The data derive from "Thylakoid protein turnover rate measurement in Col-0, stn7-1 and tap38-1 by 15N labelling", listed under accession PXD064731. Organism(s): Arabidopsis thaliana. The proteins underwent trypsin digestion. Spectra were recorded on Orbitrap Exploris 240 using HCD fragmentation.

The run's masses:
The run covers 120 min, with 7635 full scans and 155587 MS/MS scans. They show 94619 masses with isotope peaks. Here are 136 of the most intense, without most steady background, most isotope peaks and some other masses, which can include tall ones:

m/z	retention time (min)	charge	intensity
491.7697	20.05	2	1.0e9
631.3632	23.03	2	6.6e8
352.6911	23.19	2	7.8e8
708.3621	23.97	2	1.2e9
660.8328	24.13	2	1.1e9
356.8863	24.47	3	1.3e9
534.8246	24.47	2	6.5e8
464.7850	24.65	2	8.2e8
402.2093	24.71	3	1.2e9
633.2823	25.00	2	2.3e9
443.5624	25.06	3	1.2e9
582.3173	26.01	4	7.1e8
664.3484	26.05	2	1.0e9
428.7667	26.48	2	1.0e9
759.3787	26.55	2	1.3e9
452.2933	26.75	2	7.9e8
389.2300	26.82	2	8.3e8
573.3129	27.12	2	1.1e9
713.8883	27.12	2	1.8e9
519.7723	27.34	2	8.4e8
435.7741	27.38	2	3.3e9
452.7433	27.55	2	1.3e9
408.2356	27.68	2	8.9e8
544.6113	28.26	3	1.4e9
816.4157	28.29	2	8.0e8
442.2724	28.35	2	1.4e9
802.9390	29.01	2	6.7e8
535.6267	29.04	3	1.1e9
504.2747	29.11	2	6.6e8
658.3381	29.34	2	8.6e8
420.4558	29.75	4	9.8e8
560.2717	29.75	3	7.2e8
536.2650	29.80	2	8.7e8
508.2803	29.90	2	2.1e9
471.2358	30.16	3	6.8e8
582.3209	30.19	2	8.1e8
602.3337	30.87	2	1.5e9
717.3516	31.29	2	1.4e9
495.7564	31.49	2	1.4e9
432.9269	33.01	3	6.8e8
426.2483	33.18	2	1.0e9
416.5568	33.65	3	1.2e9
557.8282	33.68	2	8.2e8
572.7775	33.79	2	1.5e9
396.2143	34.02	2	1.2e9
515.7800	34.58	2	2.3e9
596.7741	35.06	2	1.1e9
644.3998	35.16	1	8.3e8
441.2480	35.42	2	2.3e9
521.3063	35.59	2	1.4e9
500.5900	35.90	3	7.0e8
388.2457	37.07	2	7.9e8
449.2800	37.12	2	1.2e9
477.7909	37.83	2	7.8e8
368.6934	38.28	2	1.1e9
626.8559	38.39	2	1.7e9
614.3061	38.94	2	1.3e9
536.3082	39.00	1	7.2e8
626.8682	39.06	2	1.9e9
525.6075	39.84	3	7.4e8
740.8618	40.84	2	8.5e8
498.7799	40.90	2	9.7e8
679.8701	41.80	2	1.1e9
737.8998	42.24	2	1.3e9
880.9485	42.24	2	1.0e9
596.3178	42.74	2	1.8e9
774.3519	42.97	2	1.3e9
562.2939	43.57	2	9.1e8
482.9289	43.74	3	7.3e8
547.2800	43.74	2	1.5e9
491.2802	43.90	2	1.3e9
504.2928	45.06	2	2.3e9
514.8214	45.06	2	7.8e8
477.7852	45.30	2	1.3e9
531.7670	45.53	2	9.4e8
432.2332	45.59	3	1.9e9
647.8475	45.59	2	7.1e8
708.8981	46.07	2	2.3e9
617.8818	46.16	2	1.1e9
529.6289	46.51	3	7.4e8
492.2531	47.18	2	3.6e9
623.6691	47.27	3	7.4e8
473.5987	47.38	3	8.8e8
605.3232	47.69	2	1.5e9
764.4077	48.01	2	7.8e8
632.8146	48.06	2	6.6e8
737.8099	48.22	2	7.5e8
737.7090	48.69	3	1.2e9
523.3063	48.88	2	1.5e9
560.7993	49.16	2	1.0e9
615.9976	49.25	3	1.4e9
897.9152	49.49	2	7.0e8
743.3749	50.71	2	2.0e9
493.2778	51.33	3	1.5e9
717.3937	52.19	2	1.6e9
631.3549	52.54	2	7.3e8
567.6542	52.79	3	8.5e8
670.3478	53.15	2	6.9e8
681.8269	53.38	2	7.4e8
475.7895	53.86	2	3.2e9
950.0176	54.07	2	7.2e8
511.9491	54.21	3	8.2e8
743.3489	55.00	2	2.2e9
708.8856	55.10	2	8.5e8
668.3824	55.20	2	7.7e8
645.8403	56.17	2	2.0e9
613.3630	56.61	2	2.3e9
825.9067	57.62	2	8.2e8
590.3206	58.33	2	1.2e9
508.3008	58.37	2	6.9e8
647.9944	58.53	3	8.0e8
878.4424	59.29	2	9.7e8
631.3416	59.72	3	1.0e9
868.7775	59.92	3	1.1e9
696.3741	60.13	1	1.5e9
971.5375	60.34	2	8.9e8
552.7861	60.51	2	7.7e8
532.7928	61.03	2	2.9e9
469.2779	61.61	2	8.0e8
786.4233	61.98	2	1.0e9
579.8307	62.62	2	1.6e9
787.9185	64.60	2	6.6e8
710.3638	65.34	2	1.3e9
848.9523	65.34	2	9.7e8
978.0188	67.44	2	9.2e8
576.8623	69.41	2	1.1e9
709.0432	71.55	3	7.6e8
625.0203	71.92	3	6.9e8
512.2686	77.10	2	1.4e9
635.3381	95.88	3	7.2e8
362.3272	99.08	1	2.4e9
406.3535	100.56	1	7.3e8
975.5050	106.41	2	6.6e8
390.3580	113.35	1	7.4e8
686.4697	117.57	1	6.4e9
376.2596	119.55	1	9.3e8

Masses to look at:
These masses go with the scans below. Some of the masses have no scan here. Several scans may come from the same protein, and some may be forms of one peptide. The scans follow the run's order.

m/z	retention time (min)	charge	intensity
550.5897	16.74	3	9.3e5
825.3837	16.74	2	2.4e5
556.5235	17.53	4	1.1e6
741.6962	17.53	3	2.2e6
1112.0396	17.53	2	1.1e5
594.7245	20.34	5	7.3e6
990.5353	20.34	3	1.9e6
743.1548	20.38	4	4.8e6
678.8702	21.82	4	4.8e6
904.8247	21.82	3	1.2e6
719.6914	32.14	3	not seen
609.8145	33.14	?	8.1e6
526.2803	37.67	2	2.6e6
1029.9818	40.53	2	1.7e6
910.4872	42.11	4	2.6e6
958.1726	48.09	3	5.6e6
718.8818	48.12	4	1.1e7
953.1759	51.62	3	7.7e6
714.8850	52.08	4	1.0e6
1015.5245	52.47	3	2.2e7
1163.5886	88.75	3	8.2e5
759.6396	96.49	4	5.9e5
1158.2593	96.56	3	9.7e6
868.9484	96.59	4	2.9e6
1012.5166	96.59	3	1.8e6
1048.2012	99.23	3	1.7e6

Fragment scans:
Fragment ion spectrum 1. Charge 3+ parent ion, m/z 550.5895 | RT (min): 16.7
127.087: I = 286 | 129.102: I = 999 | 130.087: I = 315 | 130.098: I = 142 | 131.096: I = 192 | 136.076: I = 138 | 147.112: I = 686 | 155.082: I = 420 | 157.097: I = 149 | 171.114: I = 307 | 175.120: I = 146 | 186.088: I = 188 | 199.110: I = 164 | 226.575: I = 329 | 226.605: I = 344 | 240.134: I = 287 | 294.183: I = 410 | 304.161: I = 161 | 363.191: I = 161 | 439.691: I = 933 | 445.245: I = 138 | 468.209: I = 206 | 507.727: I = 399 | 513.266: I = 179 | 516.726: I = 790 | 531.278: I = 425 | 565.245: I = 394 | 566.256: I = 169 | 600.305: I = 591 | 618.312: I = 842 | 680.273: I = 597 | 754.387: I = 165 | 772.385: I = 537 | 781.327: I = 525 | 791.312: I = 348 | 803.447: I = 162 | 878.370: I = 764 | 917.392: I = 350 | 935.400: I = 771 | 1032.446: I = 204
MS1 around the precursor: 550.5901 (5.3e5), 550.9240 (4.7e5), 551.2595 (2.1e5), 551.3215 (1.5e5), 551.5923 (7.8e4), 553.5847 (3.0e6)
Peaks accounted for:
mz,ion
147.112,y1
363.191,y3
565.245,y5
680.273,y6
781.327,y7
878.370,y8
439.691,y8++
935.400,y9
468.209,y9++
1032.446,y10
516.726,y10++
531.278,b5
618.312,b6
772.385,b8
129.102,y1-H2O
130.087,y1-NH3
917.392,y9-H2O
507.727,y10-H2O++
199.110,b2-NH3
513.266,b5-H2O
600.305,b6-H2O
754.387,b8-H2O
127.087,internal PG-CO
155.082,internal PG
Peptide matches:
* KSDSLSPGPTDSDTDK, probability 99%
Protein: Protein TIC 62, chloroplastic (TIC62, Q8H0U5)

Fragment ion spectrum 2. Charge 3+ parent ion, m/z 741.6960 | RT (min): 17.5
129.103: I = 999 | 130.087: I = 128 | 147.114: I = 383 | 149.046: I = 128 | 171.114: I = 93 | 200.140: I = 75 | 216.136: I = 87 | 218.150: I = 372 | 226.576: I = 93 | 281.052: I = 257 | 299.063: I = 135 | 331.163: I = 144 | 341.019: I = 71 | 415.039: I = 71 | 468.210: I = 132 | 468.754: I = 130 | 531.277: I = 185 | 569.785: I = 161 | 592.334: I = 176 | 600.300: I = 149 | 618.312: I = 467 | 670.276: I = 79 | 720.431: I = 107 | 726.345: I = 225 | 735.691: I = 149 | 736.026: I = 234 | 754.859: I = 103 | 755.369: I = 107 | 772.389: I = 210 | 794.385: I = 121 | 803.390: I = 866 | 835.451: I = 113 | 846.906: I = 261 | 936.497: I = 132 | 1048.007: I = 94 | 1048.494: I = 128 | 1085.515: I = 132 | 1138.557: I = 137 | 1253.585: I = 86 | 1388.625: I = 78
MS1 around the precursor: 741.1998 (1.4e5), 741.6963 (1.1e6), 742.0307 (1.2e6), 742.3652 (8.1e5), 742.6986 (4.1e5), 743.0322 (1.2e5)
Relative to scan 1, this peptide measures about 573.32 Da heavier. The peaks in common include scan 1's b5, b6, b8 and y1. Shifted by that mass, divided by the ion's charge: that scan's y3 to 936.497 (y9 here), y5 to 1138.557 (y11 here), y6 to 1253.585 (y12 here), y8++ to 726.345 (y14++ here), y9++ to 754.859 (y15++ here).
Peaks accounted for:
mz,ion
147.114,y1
218.150,y2
592.334,y6
720.431,y7
835.451,y8
936.497,y9
468.754,y9++
1138.557,y11
569.785,y11++
1253.585,y12
726.345,y14++
754.859,y15++
803.390,y16++
846.906,y17++
1048.007,y21++
216.136,b2
331.163,b3
531.277,b5
618.312,b6
772.389,b8
1085.515,b11
1388.625,b14
129.103,y1-H2O
130.087,y1-NH3
200.140,y2-H2O
794.385,y16-H2O++
600.300,b6-H2O
755.369,b8-NH3
735.691,p-H2O+++
736.026,p-NH3+++
171.114,internal VA
468.210,internal PGPTD
Peptide matches:
* KSDSLSPGPTDSDTDKSSTVAK, probability 99%
Protein: Protein TIC 62, chloroplastic (TIC62, Q8H0U5)

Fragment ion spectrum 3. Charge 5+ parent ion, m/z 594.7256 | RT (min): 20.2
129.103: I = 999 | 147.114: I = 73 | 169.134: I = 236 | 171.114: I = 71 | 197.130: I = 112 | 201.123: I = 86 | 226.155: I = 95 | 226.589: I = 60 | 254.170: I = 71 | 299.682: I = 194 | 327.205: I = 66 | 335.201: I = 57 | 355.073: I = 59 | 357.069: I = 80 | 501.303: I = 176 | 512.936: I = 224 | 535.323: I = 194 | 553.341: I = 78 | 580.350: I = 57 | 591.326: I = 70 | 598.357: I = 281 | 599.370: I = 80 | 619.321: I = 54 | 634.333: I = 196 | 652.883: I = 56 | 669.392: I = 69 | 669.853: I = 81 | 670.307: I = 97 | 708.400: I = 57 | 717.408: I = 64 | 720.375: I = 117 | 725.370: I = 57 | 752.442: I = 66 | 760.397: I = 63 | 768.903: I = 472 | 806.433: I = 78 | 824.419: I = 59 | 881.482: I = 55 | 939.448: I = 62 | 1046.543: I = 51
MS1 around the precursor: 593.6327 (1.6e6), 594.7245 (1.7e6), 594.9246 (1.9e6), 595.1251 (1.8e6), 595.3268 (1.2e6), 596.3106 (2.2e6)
Peaks accounted for:
mz,ion
147.114,y1
501.303,y4
598.357,y5
299.682,y5++
669.392,y6
335.201,y6++
634.333,y11++
669.853,y12++
720.375,y13++
768.903,y14++
512.936,y14+++
806.433,y22+++
553.341,b5
652.883,b12++
717.408,b13++
129.103,y1-H2O
580.350,y5-H2O
760.397,y14-NH3++
824.419,y15-H2O++
535.323,b5-H2O
708.400,b13-H2O++
201.123,a2
591.326,p-NH3^5
169.134,internal PV-CO
197.130,internal PV
226.155,internal KP
327.205,internal PTK
670.307,internal PKEDEA
Peptide matches:
* EVKPVPTKPVTQEPTAPKEDEAPPKEK, probability 90%
Protein: Protein TIC 62, chloroplastic (TIC62, Q8H0U5)

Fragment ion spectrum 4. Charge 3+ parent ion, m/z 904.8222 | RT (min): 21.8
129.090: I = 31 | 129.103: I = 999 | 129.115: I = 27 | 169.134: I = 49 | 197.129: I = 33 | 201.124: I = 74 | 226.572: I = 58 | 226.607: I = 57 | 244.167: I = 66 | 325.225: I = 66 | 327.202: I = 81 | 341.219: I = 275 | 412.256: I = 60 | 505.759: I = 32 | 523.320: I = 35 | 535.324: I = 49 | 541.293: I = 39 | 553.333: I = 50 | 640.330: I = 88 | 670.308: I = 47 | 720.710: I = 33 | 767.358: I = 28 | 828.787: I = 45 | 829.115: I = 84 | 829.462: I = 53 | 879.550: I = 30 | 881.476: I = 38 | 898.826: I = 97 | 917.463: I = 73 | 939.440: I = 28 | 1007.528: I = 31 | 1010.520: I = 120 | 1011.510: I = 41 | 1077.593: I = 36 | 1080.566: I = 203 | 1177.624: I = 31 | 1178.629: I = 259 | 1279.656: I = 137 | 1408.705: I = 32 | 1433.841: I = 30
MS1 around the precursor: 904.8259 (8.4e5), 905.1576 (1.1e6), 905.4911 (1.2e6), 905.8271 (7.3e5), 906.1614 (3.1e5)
Against scan 3, this peptide measures about 257.15 Da lighter. Shared peaks include scan 3's b5. Shifted by that mass, divided by the ion's charge: scan 3's y5 to 341.219 (y3 here), y6 to 412.256 (y4 here), y11++ to 505.759 (y9++ here), y14++ to 640.330 (y12++ here).
Peaks accounted for:
mz,ion
244.167,y2
341.219,y3
412.256,y4
541.293,y5
1010.520,y9
505.759,y9++
1279.656,y12
640.330,y12++
1408.705,y13
917.463,y17++
1080.566,y20++
1178.629,y22++
828.787,y23+++
553.333,b5
129.103,y1-H2O
767.358,y7-H2O
535.324,b5-H2O
1077.593,b20-H2O++
1177.624,b22-H2O++
201.124,a2
898.826,p-H2O+++
169.134,internal PV-CO
197.129,internal PV
325.225,internal VKP
327.202,internal PTK
670.308,internal PKEDEA
829.115,y23+++ iso1
Peptide matches:
* EVKPVPTKPVTQEPTAPKEDEAPPK, probability 90%
Protein: Protein TIC 62, chloroplastic (TIC62, Q8H0U5)

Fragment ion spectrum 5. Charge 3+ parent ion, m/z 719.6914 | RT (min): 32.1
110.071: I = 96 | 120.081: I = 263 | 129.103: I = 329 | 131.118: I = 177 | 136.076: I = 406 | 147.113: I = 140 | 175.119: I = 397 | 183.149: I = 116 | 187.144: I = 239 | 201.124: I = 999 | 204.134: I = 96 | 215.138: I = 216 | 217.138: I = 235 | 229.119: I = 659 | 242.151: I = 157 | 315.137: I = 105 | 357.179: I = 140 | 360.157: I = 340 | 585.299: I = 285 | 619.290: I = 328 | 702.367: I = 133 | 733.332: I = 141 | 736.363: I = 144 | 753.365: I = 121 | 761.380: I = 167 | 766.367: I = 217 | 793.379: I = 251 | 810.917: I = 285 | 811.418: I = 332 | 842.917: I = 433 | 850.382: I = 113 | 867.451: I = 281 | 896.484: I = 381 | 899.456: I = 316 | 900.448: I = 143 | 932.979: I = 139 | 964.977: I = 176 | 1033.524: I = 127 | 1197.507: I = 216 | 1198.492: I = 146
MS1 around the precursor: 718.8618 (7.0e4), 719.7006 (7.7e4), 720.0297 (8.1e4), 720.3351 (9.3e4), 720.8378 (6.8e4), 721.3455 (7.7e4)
Peaks accounted for:
mz,ion
175.119,y1
896.484,y8
1033.524,y9
736.363,y13++
793.379,y14++
842.917,y15++
899.456,y16++
964.977,y17++
229.119,b2
360.157,b3
761.380,y14-CH4SO++
810.917,y15-CH4SO++
867.451,y16-CH4SO++
932.979,y17-CH4SO++
201.124,a2
110.071,immonium H
811.418,y15-CH4SO++ iso1
Peptide matches:
* DLMIVNM(ox)GPHHPSMHGVLR, probability 90%
Protein: NAD(P)H-quinone oxidoreductase subunit H, chloroplastic (ndhH, P56753)

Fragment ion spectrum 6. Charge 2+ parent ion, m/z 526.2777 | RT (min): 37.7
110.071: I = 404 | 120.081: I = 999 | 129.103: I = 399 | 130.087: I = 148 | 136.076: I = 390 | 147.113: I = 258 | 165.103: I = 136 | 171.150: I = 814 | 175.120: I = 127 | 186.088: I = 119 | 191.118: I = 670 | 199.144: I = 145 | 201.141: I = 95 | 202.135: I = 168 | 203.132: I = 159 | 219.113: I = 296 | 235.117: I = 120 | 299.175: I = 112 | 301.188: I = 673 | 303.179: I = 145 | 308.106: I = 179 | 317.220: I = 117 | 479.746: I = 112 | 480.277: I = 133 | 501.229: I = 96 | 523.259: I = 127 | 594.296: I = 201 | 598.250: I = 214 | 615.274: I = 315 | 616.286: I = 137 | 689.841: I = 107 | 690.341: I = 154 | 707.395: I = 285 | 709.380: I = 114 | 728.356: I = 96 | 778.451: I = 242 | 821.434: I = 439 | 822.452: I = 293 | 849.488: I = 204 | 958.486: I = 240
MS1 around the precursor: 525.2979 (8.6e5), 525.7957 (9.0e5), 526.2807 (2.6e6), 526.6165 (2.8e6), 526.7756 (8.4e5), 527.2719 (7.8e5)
Peaks accounted for:
mz,ion
147.113,y1
317.220,y3
480.277,y4
501.229,b5
129.103,y1-H2O
130.087,y1-NH3
136.076,immonium Y
Peptide matches:
* KDADAAYAVK, probability 90%

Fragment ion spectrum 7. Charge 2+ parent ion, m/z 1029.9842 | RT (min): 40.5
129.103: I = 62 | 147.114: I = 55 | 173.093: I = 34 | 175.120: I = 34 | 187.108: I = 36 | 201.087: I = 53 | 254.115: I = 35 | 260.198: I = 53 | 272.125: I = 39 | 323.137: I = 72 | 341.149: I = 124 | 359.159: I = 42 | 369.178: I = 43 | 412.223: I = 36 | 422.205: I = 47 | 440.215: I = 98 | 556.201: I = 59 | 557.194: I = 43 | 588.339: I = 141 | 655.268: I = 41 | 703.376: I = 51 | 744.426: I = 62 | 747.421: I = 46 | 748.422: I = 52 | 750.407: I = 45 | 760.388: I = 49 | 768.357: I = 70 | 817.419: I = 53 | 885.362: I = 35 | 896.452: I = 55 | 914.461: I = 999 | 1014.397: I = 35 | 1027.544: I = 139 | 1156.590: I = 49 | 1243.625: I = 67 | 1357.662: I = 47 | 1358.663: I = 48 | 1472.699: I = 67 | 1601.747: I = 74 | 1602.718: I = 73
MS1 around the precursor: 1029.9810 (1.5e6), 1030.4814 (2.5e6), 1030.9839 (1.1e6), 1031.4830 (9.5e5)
Peaks accounted for:
mz,ion
147.114,y1
260.198,y2
588.339,y5
703.376,y6
760.388,y7
817.419,y8
914.461,y9
1027.544,y10
1156.590,y11
1243.625,y12
1357.662,y13
1472.699,y14
1601.747,y15
201.087,b2
272.125,b3
359.159,b4
129.103,y1-H2O
896.452,y9-H2O
254.115,b3-H2O
341.149,b4-H2O
440.215,b5-H2O
885.362,b9-H2O
1014.397,b10-H2O
173.093,a2
187.108,internal SV
556.201,internal PGGN(deam)ND
1358.663,y13 iso1
Peptide matches:
* EAASVEDNSELPGGN(deam)NDVLK, probability 95%
Protein: Protein TIC 62, chloroplastic (TIC62, Q8H0U5)

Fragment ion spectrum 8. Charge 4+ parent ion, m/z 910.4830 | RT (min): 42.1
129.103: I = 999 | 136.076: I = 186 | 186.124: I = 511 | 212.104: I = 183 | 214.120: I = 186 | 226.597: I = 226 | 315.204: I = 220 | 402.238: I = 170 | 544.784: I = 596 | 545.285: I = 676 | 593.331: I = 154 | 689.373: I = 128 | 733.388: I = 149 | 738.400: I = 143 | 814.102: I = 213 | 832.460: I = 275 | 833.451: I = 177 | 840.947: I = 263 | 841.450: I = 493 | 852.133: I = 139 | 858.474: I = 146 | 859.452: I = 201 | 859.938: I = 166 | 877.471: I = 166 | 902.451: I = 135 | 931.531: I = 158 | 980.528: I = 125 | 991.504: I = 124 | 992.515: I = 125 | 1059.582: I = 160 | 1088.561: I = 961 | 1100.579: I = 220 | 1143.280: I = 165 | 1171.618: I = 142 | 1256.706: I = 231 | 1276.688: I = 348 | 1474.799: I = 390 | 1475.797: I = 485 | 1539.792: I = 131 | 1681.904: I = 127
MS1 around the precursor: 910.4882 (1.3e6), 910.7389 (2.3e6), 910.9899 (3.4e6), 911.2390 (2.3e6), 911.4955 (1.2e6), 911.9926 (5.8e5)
Peaks accounted for:
mz,ion
315.204,y3
402.238,y4
689.373,y7
877.471,y9
991.504,y10
1088.561,y11
544.784,y11++
840.947,y17++
214.120,b2
1475.797,b27++
129.103,y1-H2O
859.452,y9-H2O
186.124,a2
593.331,internal PPTSPI
136.076,immonium Y
545.285,y11++ iso1
841.450,y17++ iso1
992.515,y10 iso1
Peptide matches:
* NVKPRPLSPYASYEDLKPPTSPIPNSTTSVSPAK, probability 60%
Protein: Protein TIC 62, chloroplastic (TIC62, Q8H0U5), if the peptide is right

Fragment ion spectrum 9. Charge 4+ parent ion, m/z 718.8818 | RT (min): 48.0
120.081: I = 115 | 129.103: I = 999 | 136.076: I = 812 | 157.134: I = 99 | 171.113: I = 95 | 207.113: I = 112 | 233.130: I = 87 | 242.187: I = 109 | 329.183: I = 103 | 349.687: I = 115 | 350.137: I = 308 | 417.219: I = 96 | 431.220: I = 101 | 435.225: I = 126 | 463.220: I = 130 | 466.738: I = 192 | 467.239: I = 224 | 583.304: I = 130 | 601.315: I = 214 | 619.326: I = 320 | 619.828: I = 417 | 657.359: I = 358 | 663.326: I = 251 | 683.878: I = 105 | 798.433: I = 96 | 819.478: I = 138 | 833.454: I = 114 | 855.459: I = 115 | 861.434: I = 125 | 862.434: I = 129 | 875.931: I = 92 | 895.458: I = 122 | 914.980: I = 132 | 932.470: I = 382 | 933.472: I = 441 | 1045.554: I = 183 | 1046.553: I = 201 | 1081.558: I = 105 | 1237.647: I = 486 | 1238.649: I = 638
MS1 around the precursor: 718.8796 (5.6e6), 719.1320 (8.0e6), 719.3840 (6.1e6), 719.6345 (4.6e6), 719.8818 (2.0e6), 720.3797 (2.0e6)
Peaks accounted for:
mz,ion
657.359,y7
329.183,y7++
855.459,y9
1237.647,y13
619.326,y13++
601.315,b5
349.687,b6++
861.434,b7
431.220,b7++
932.470,b8
466.738,b8++
1045.554,b9
129.103,y1-H2O
583.304,b5-H2O
350.137,internal YAD
463.220,internal IYAD
136.076,immonium Y
467.239,b8++ iso1
619.828,y13++ iso1
862.434,b7 iso1
933.472,b8 iso1
1046.553,b9 iso1
1238.649,y13 iso1
Peptide matches:
* M(ox)RPLSPYAIYADLKPPTSPTPASTGPK, probability 90%
Protein: Protein TIC 62, chloroplastic (TIC62, Q8H0U5)

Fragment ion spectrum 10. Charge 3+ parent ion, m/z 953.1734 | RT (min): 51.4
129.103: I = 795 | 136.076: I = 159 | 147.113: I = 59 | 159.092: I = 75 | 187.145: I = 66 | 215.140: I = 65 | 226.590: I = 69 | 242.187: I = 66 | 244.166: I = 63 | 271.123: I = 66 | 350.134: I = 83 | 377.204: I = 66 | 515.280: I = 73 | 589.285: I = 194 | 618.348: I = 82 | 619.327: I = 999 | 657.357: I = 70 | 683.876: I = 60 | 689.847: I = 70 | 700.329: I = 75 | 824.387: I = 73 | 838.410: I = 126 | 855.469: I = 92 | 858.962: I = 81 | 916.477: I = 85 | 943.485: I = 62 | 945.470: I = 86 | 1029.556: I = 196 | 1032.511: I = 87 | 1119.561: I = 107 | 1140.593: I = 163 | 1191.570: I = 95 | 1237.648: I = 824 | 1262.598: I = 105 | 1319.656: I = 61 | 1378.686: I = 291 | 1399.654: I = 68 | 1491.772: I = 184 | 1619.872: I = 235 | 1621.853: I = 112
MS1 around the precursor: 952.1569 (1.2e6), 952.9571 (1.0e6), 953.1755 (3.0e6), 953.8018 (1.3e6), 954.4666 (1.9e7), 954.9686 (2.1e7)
Peaks accounted for:
mz,ion
147.113,y1
244.166,y2
657.357,y7
855.469,y9
1140.593,y12
1237.648,y13
619.327,y13++
916.477,b8
1029.556,b9
515.280,b9++
1378.686,b12
689.847,b12++
1491.772,b13
1619.872,b14
858.962,b15++
129.103,y1-H2O
271.123,b2-NH3
242.187,internal LK
350.134,internal YAD
136.076,immonium Y
Peptide matches:
* MRPLSPYAIYADLKPPTSPTPASTGPK via the M+1 peak, probability 90%
Protein: Protein TIC 62, chloroplastic (TIC62, Q8H0U5)

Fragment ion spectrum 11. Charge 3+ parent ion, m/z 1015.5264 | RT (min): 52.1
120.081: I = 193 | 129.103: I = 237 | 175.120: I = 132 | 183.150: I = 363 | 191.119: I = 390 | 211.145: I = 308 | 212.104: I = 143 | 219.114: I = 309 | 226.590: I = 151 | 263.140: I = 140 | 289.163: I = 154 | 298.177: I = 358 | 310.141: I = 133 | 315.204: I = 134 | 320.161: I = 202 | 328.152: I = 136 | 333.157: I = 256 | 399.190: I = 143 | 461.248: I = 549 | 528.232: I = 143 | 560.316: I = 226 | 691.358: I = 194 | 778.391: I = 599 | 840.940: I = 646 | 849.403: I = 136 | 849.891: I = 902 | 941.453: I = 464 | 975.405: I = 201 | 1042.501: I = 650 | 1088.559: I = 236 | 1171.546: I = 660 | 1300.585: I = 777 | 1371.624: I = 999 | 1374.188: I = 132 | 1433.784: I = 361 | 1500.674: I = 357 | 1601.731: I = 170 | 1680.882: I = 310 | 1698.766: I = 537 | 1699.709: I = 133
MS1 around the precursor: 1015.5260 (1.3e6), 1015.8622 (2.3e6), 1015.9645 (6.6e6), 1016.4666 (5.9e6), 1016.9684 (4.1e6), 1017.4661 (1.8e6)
Peaks accounted for:
mz,ion
315.204,y3
1088.559,y11
1680.882,y17
840.940,y17++
1374.188,y26++
211.145,b2
298.177,b3
129.103,y1-H2O
183.150,a2
Peptide matches:
* PLSPYASYEDLKPPTSPIPNSTTSVSPAK, probability 60%
Protein: Protein TIC 62, chloroplastic (TIC62, Q8H0U5), if the peptide is right

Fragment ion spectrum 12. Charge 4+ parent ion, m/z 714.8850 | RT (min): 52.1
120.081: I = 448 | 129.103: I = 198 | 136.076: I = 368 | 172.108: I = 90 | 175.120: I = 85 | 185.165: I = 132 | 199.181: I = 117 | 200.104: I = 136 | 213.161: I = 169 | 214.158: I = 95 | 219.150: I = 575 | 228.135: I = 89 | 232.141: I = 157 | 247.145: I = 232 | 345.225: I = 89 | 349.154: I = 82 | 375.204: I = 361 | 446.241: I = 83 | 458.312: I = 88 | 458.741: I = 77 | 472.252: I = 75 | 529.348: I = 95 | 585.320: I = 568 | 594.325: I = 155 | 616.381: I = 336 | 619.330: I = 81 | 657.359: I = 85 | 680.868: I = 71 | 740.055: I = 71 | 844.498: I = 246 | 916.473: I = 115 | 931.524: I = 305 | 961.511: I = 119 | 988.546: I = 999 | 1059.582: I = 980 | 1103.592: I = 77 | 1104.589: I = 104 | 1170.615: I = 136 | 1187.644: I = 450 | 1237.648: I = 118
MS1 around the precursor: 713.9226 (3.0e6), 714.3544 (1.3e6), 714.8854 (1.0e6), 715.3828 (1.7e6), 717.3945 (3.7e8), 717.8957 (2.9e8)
Relative to scan 9, the neutral mass is about 15.99 Da lighter. Shared peaks include that scan's y7, y13 and y13++. Moved by the same mass, divided by the ion's charge: that scan's b5 to 585.320, b8 to 916.473, b8++ to 458.741.
Peaks accounted for:
mz,ion
657.359,y7
1237.648,y13
619.330,y13++
585.320,b5
916.473,b8
458.741,b8++
129.103,y1-H2O
136.076,immonium Y
Peptide matches:
* MRPLSPYAIYADLKPPTSPTPASTGPK, probability 60%
Protein: Protein TIC 62, chloroplastic (TIC62, Q8H0U5), if the peptide is right

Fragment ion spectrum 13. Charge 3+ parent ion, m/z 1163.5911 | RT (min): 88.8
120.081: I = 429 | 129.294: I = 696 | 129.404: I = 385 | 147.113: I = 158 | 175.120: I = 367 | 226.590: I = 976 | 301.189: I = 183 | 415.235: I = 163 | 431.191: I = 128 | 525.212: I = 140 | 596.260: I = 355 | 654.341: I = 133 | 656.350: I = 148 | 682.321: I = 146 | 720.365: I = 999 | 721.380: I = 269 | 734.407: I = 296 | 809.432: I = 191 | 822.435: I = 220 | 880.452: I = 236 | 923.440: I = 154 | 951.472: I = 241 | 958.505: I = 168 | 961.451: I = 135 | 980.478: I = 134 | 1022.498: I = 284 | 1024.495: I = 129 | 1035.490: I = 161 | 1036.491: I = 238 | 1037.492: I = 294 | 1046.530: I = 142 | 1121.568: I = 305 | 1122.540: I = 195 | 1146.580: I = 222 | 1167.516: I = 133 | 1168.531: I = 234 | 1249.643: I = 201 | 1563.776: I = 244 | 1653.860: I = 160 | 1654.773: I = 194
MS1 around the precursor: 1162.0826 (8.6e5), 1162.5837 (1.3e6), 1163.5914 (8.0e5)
Peaks accounted for:
mz,ion
147.113,y1
525.212,y4
596.260,y5
822.435,y7
951.472,y8
1022.498,y9
1121.568,y10
1249.643,y11
1563.776,y14
880.452,b8
301.189,y3-CH4SO
958.505,y9-CH4SO
120.081,immonium F
Peptide matches:
* ETHNLTLALDDTLFGGQVSNLQVAELLAC(cam)M(ox)AK, probability 90%
Protein: Protein TIC 62, chloroplastic (TIC62, Q8H0U5)

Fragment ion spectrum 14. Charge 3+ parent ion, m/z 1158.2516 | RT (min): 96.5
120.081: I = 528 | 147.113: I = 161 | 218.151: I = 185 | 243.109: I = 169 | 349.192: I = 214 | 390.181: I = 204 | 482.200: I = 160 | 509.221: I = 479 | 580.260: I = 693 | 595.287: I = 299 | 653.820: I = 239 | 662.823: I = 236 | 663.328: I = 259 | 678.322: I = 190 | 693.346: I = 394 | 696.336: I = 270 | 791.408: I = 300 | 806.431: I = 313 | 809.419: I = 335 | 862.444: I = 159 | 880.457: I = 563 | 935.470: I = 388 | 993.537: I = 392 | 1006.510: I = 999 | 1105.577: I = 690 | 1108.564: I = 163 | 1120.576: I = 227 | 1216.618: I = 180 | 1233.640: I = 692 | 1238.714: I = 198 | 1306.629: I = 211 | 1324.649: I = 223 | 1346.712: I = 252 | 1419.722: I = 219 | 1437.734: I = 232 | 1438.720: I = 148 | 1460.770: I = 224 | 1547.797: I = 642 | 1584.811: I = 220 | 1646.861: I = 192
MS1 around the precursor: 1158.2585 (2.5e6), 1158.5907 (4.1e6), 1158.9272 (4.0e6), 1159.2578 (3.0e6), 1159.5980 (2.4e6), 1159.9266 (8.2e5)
Compared with scan 13, this peptide measures about 16.02 Da lighter. Recurring here: that scan's b8 and y1. Shifted by that mass: scan 13's y7 to 806.431, y8 to 935.470, y11 to 1233.640.
Peaks accounted for:
mz,ion
147.113,y1
218.151,y2
349.192,y3
509.221,y4
580.260,y5
693.346,y6
806.431,y7
935.470,y8
1006.510,y9
1105.577,y10
1233.640,y11
1346.712,y12
1460.770,y13
1547.797,y14
1646.861,y15
482.200,b4
595.287,b5
696.336,b6
809.419,b7
880.457,b8
993.537,b9
1108.564,b10
1324.649,b12
662.823,b12++
1437.734,b13
1584.811,b14
1120.576,b21++
1216.618,y11-NH3
678.322,b6-H2O
791.408,b7-H2O
862.444,b8-H2O
1306.629,b12-H2O
653.820,b12-H2O++
1419.722,b13-H2O
243.109,internal GGQ
390.181,internal FGGQ
120.081,immonium F
663.328,b12++ iso1
Peptide matches:
* ETHNLTLALDDTLFGGQVSNLQVAELLAC(cam)MAK, probability 99%
Protein: Protein TIC 62, chloroplastic (TIC62, Q8H0U5)

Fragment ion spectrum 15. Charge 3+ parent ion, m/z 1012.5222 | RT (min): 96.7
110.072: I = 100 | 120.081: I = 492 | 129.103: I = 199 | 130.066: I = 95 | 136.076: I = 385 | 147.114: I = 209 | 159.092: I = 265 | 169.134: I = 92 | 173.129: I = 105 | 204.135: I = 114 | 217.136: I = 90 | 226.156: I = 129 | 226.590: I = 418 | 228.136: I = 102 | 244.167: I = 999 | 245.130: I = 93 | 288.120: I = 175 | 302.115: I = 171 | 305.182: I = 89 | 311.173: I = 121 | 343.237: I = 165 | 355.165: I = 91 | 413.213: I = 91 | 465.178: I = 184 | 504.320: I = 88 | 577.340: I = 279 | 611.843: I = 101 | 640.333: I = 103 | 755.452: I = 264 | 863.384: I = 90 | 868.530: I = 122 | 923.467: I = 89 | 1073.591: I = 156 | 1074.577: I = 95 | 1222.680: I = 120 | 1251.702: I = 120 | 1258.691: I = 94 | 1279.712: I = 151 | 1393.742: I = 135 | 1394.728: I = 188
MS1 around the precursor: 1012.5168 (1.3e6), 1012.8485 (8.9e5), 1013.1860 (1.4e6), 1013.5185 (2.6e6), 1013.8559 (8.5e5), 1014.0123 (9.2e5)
Peaks accounted for:
mz,ion
147.114,y1
244.167,y2
343.237,y3
755.452,y7
868.530,y8
1222.680,y11
611.843,y11++
1279.712,y12
1393.742,y13
302.115,b2
465.178,b3
129.103,y1-H2O
226.156,y2-H2O
863.384,b7-H2O
228.136,internal NI
355.165,internal PEQ
413.213,internal QLGN
120.081,immonium F
136.076,immonium Y
159.092,immonium W
Peptide matches:
* WDYLATMFTEAITVNGPEQLGNIQVPK, probability 90%
Protein: NAD(P)H-quinone oxidoreductase subunit H, chloroplastic (ndhH, P56753)

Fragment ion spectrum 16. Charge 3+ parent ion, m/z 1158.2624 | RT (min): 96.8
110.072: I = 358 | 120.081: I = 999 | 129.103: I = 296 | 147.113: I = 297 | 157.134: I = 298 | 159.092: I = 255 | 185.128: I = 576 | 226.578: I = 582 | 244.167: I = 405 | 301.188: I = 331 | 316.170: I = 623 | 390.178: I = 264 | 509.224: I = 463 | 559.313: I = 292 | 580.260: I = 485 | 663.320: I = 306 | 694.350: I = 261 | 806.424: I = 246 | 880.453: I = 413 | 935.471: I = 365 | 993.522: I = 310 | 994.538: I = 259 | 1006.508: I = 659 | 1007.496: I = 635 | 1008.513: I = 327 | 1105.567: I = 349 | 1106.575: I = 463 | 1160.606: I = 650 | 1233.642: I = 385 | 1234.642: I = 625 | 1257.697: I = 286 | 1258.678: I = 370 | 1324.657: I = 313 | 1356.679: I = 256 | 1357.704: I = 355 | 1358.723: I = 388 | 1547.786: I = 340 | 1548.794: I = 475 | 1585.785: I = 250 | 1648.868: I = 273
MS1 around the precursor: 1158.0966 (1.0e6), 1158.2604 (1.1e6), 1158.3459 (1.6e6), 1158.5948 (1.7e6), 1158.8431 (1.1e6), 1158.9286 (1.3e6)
The same precursor as scan 14 and at about the same time. Recurring here: scan 14's y4, y5, y7, y8, y9, y10, y11 and y14.
Peaks accounted for:
mz,ion
147.113,y1
509.224,y4
580.260,y5
806.424,y7
935.471,y8
1006.508,y9
1105.567,y10
1233.642,y11
1547.786,y14
880.453,b8
993.522,b9
1324.657,b12
129.103,y1-H2O
390.178,internal FGGQ
110.072,immonium H
120.081,immonium F
1106.575,y10 iso1
1548.794,y14 iso1
Peptide matches:
* ETHNLTLALDDTLFGGQVSNLQVAELLAC(cam)MAK, probability 90%
Protein: Protein TIC 62, chloroplastic (TIC62, Q8H0U5)

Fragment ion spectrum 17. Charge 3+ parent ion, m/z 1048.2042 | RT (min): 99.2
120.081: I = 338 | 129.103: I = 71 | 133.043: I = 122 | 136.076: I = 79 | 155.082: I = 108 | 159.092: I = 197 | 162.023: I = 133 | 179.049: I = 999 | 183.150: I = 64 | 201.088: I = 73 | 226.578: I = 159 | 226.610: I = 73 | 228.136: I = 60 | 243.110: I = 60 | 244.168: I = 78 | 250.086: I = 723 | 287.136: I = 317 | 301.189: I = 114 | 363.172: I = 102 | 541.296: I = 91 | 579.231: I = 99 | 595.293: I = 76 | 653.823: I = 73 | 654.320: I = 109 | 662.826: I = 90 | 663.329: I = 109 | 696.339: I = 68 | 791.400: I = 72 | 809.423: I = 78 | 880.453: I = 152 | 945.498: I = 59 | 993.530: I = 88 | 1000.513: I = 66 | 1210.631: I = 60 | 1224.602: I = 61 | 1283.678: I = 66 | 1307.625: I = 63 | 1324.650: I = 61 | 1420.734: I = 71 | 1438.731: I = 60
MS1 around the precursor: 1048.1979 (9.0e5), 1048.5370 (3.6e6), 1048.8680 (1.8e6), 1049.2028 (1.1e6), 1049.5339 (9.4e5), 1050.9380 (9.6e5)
Against scan 14, the neutral mass is about 330.14 Da lighter. The peaks in common include scan 14's b5, b6, b7, b8, b9, b12 and b12++.
Peaks accounted for:
mz,ion
179.049,y1
250.086,y2
363.172,y3
595.293,b5
696.339,b6
809.423,b7
880.453,b8
993.530,b9
1324.650,b12
662.826,b12++
791.400,b7-H2O
1307.625,b12-NH3
653.823,b12-H2O++
654.320,b12-NH3++
1438.731,b27-NH3++
201.088,internal AE
228.136,internal NL
243.110,internal GGQ
120.081,immonium F
133.043,immonium C(cam)
663.329,b12++ iso1
Peptide matches:
* ETHNLTLALDDTLFGGQVSNLQVAELLAC(cam), probability 90%
Protein: Protein TIC 62, chloroplastic (TIC62, Q8H0U5)

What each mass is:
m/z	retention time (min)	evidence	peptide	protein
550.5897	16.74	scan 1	KSDSLSPGPTDSDTDK	TIC62
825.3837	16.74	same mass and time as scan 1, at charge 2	KSDSLSPGPTDSDTDK	TIC62
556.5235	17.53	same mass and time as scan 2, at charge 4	KSDSLSPGPTDSDTDKSSTVAK	TIC62
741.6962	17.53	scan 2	KSDSLSPGPTDSDTDKSSTVAK	TIC62
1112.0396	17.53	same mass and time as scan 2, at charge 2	KSDSLSPGPTDSDTDKSSTVAK	TIC62
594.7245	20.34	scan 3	EVKPVPTKPVTQEPTAPKEDEAPPKEK	TIC62
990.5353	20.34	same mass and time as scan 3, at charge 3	EVKPVPTKPVTQEPTAPKEDEAPPKEK	TIC62
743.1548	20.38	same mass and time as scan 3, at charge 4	EVKPVPTKPVTQEPTAPKEDEAPPKEK	TIC62
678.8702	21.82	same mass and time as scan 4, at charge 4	EVKPVPTKPVTQEPTAPKEDEAPPK	TIC62
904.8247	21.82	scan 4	EVKPVPTKPVTQEPTAPKEDEAPPK	TIC62
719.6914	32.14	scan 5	DLMIVNM(ox)GPHHPSMHGVLR	ndhH
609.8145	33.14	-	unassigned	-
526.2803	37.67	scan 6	KDADAAYAVK	-
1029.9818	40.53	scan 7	EAASVEDNSELPGGN(deam)NDVLK	TIC62
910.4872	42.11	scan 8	NVKPRPLSPYASYEDLKPPTSPIPNSTTSVSPAK (uncertain)	TIC62, if the peptide is right
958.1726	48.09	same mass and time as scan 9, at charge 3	M(ox)RPLSPYAIYADLKPPTSPTPASTGPK	TIC62
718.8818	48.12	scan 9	M(ox)RPLSPYAIYADLKPPTSPTPASTGPK	TIC62
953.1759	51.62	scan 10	MRPLSPYAIYADLKPPTSPTPASTGPK via the M+1 peak	TIC62
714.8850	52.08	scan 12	MRPLSPYAIYADLKPPTSPTPASTGPK (uncertain)	TIC62, if the peptide is right
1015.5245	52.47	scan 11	PLSPYASYEDLKPPTSPIPNSTTSVSPAK (uncertain)	TIC62, if the peptide is right
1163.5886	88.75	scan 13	ETHNLTLALDDTLFGGQVSNLQVAELLAC(cam)M(ox)AK	TIC62
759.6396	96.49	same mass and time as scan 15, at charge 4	WDYLATMFTEAITVNGPEQLGNIQVPK	ndhH
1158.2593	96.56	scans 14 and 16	ETHNLTLALDDTLFGGQVSNLQVAELLAC(cam)MAK	TIC62
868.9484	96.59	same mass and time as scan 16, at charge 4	ETHNLTLALDDTLFGGQVSNLQVAELLAC(cam)MAK	TIC62
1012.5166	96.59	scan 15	WDYLATMFTEAITVNGPEQLGNIQVPK	ndhH
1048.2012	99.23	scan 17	ETHNLTLALDDTLFGGQVSNLQVAELLAC(cam)	TIC62

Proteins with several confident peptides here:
- Scans 1, 2, 3, 4, 7, 9, 10, 13, 14, 16 and 17: 8 peptides of Protein TIC 62, chloroplastic (TIC62, Q8H0U5). These scans cover residues 265-296, 344-370, 469-490 and 530-576 of its 641 residues. Scans 8, 11 and 12 may belong here too.
- Scans 5 and 15: 2 peptides of NAD(P)H-quinone oxidoreductase subunit H, chloroplastic (ndhH, P56753). These scans cover residues 9-27 and 70-96 of its 393 residues.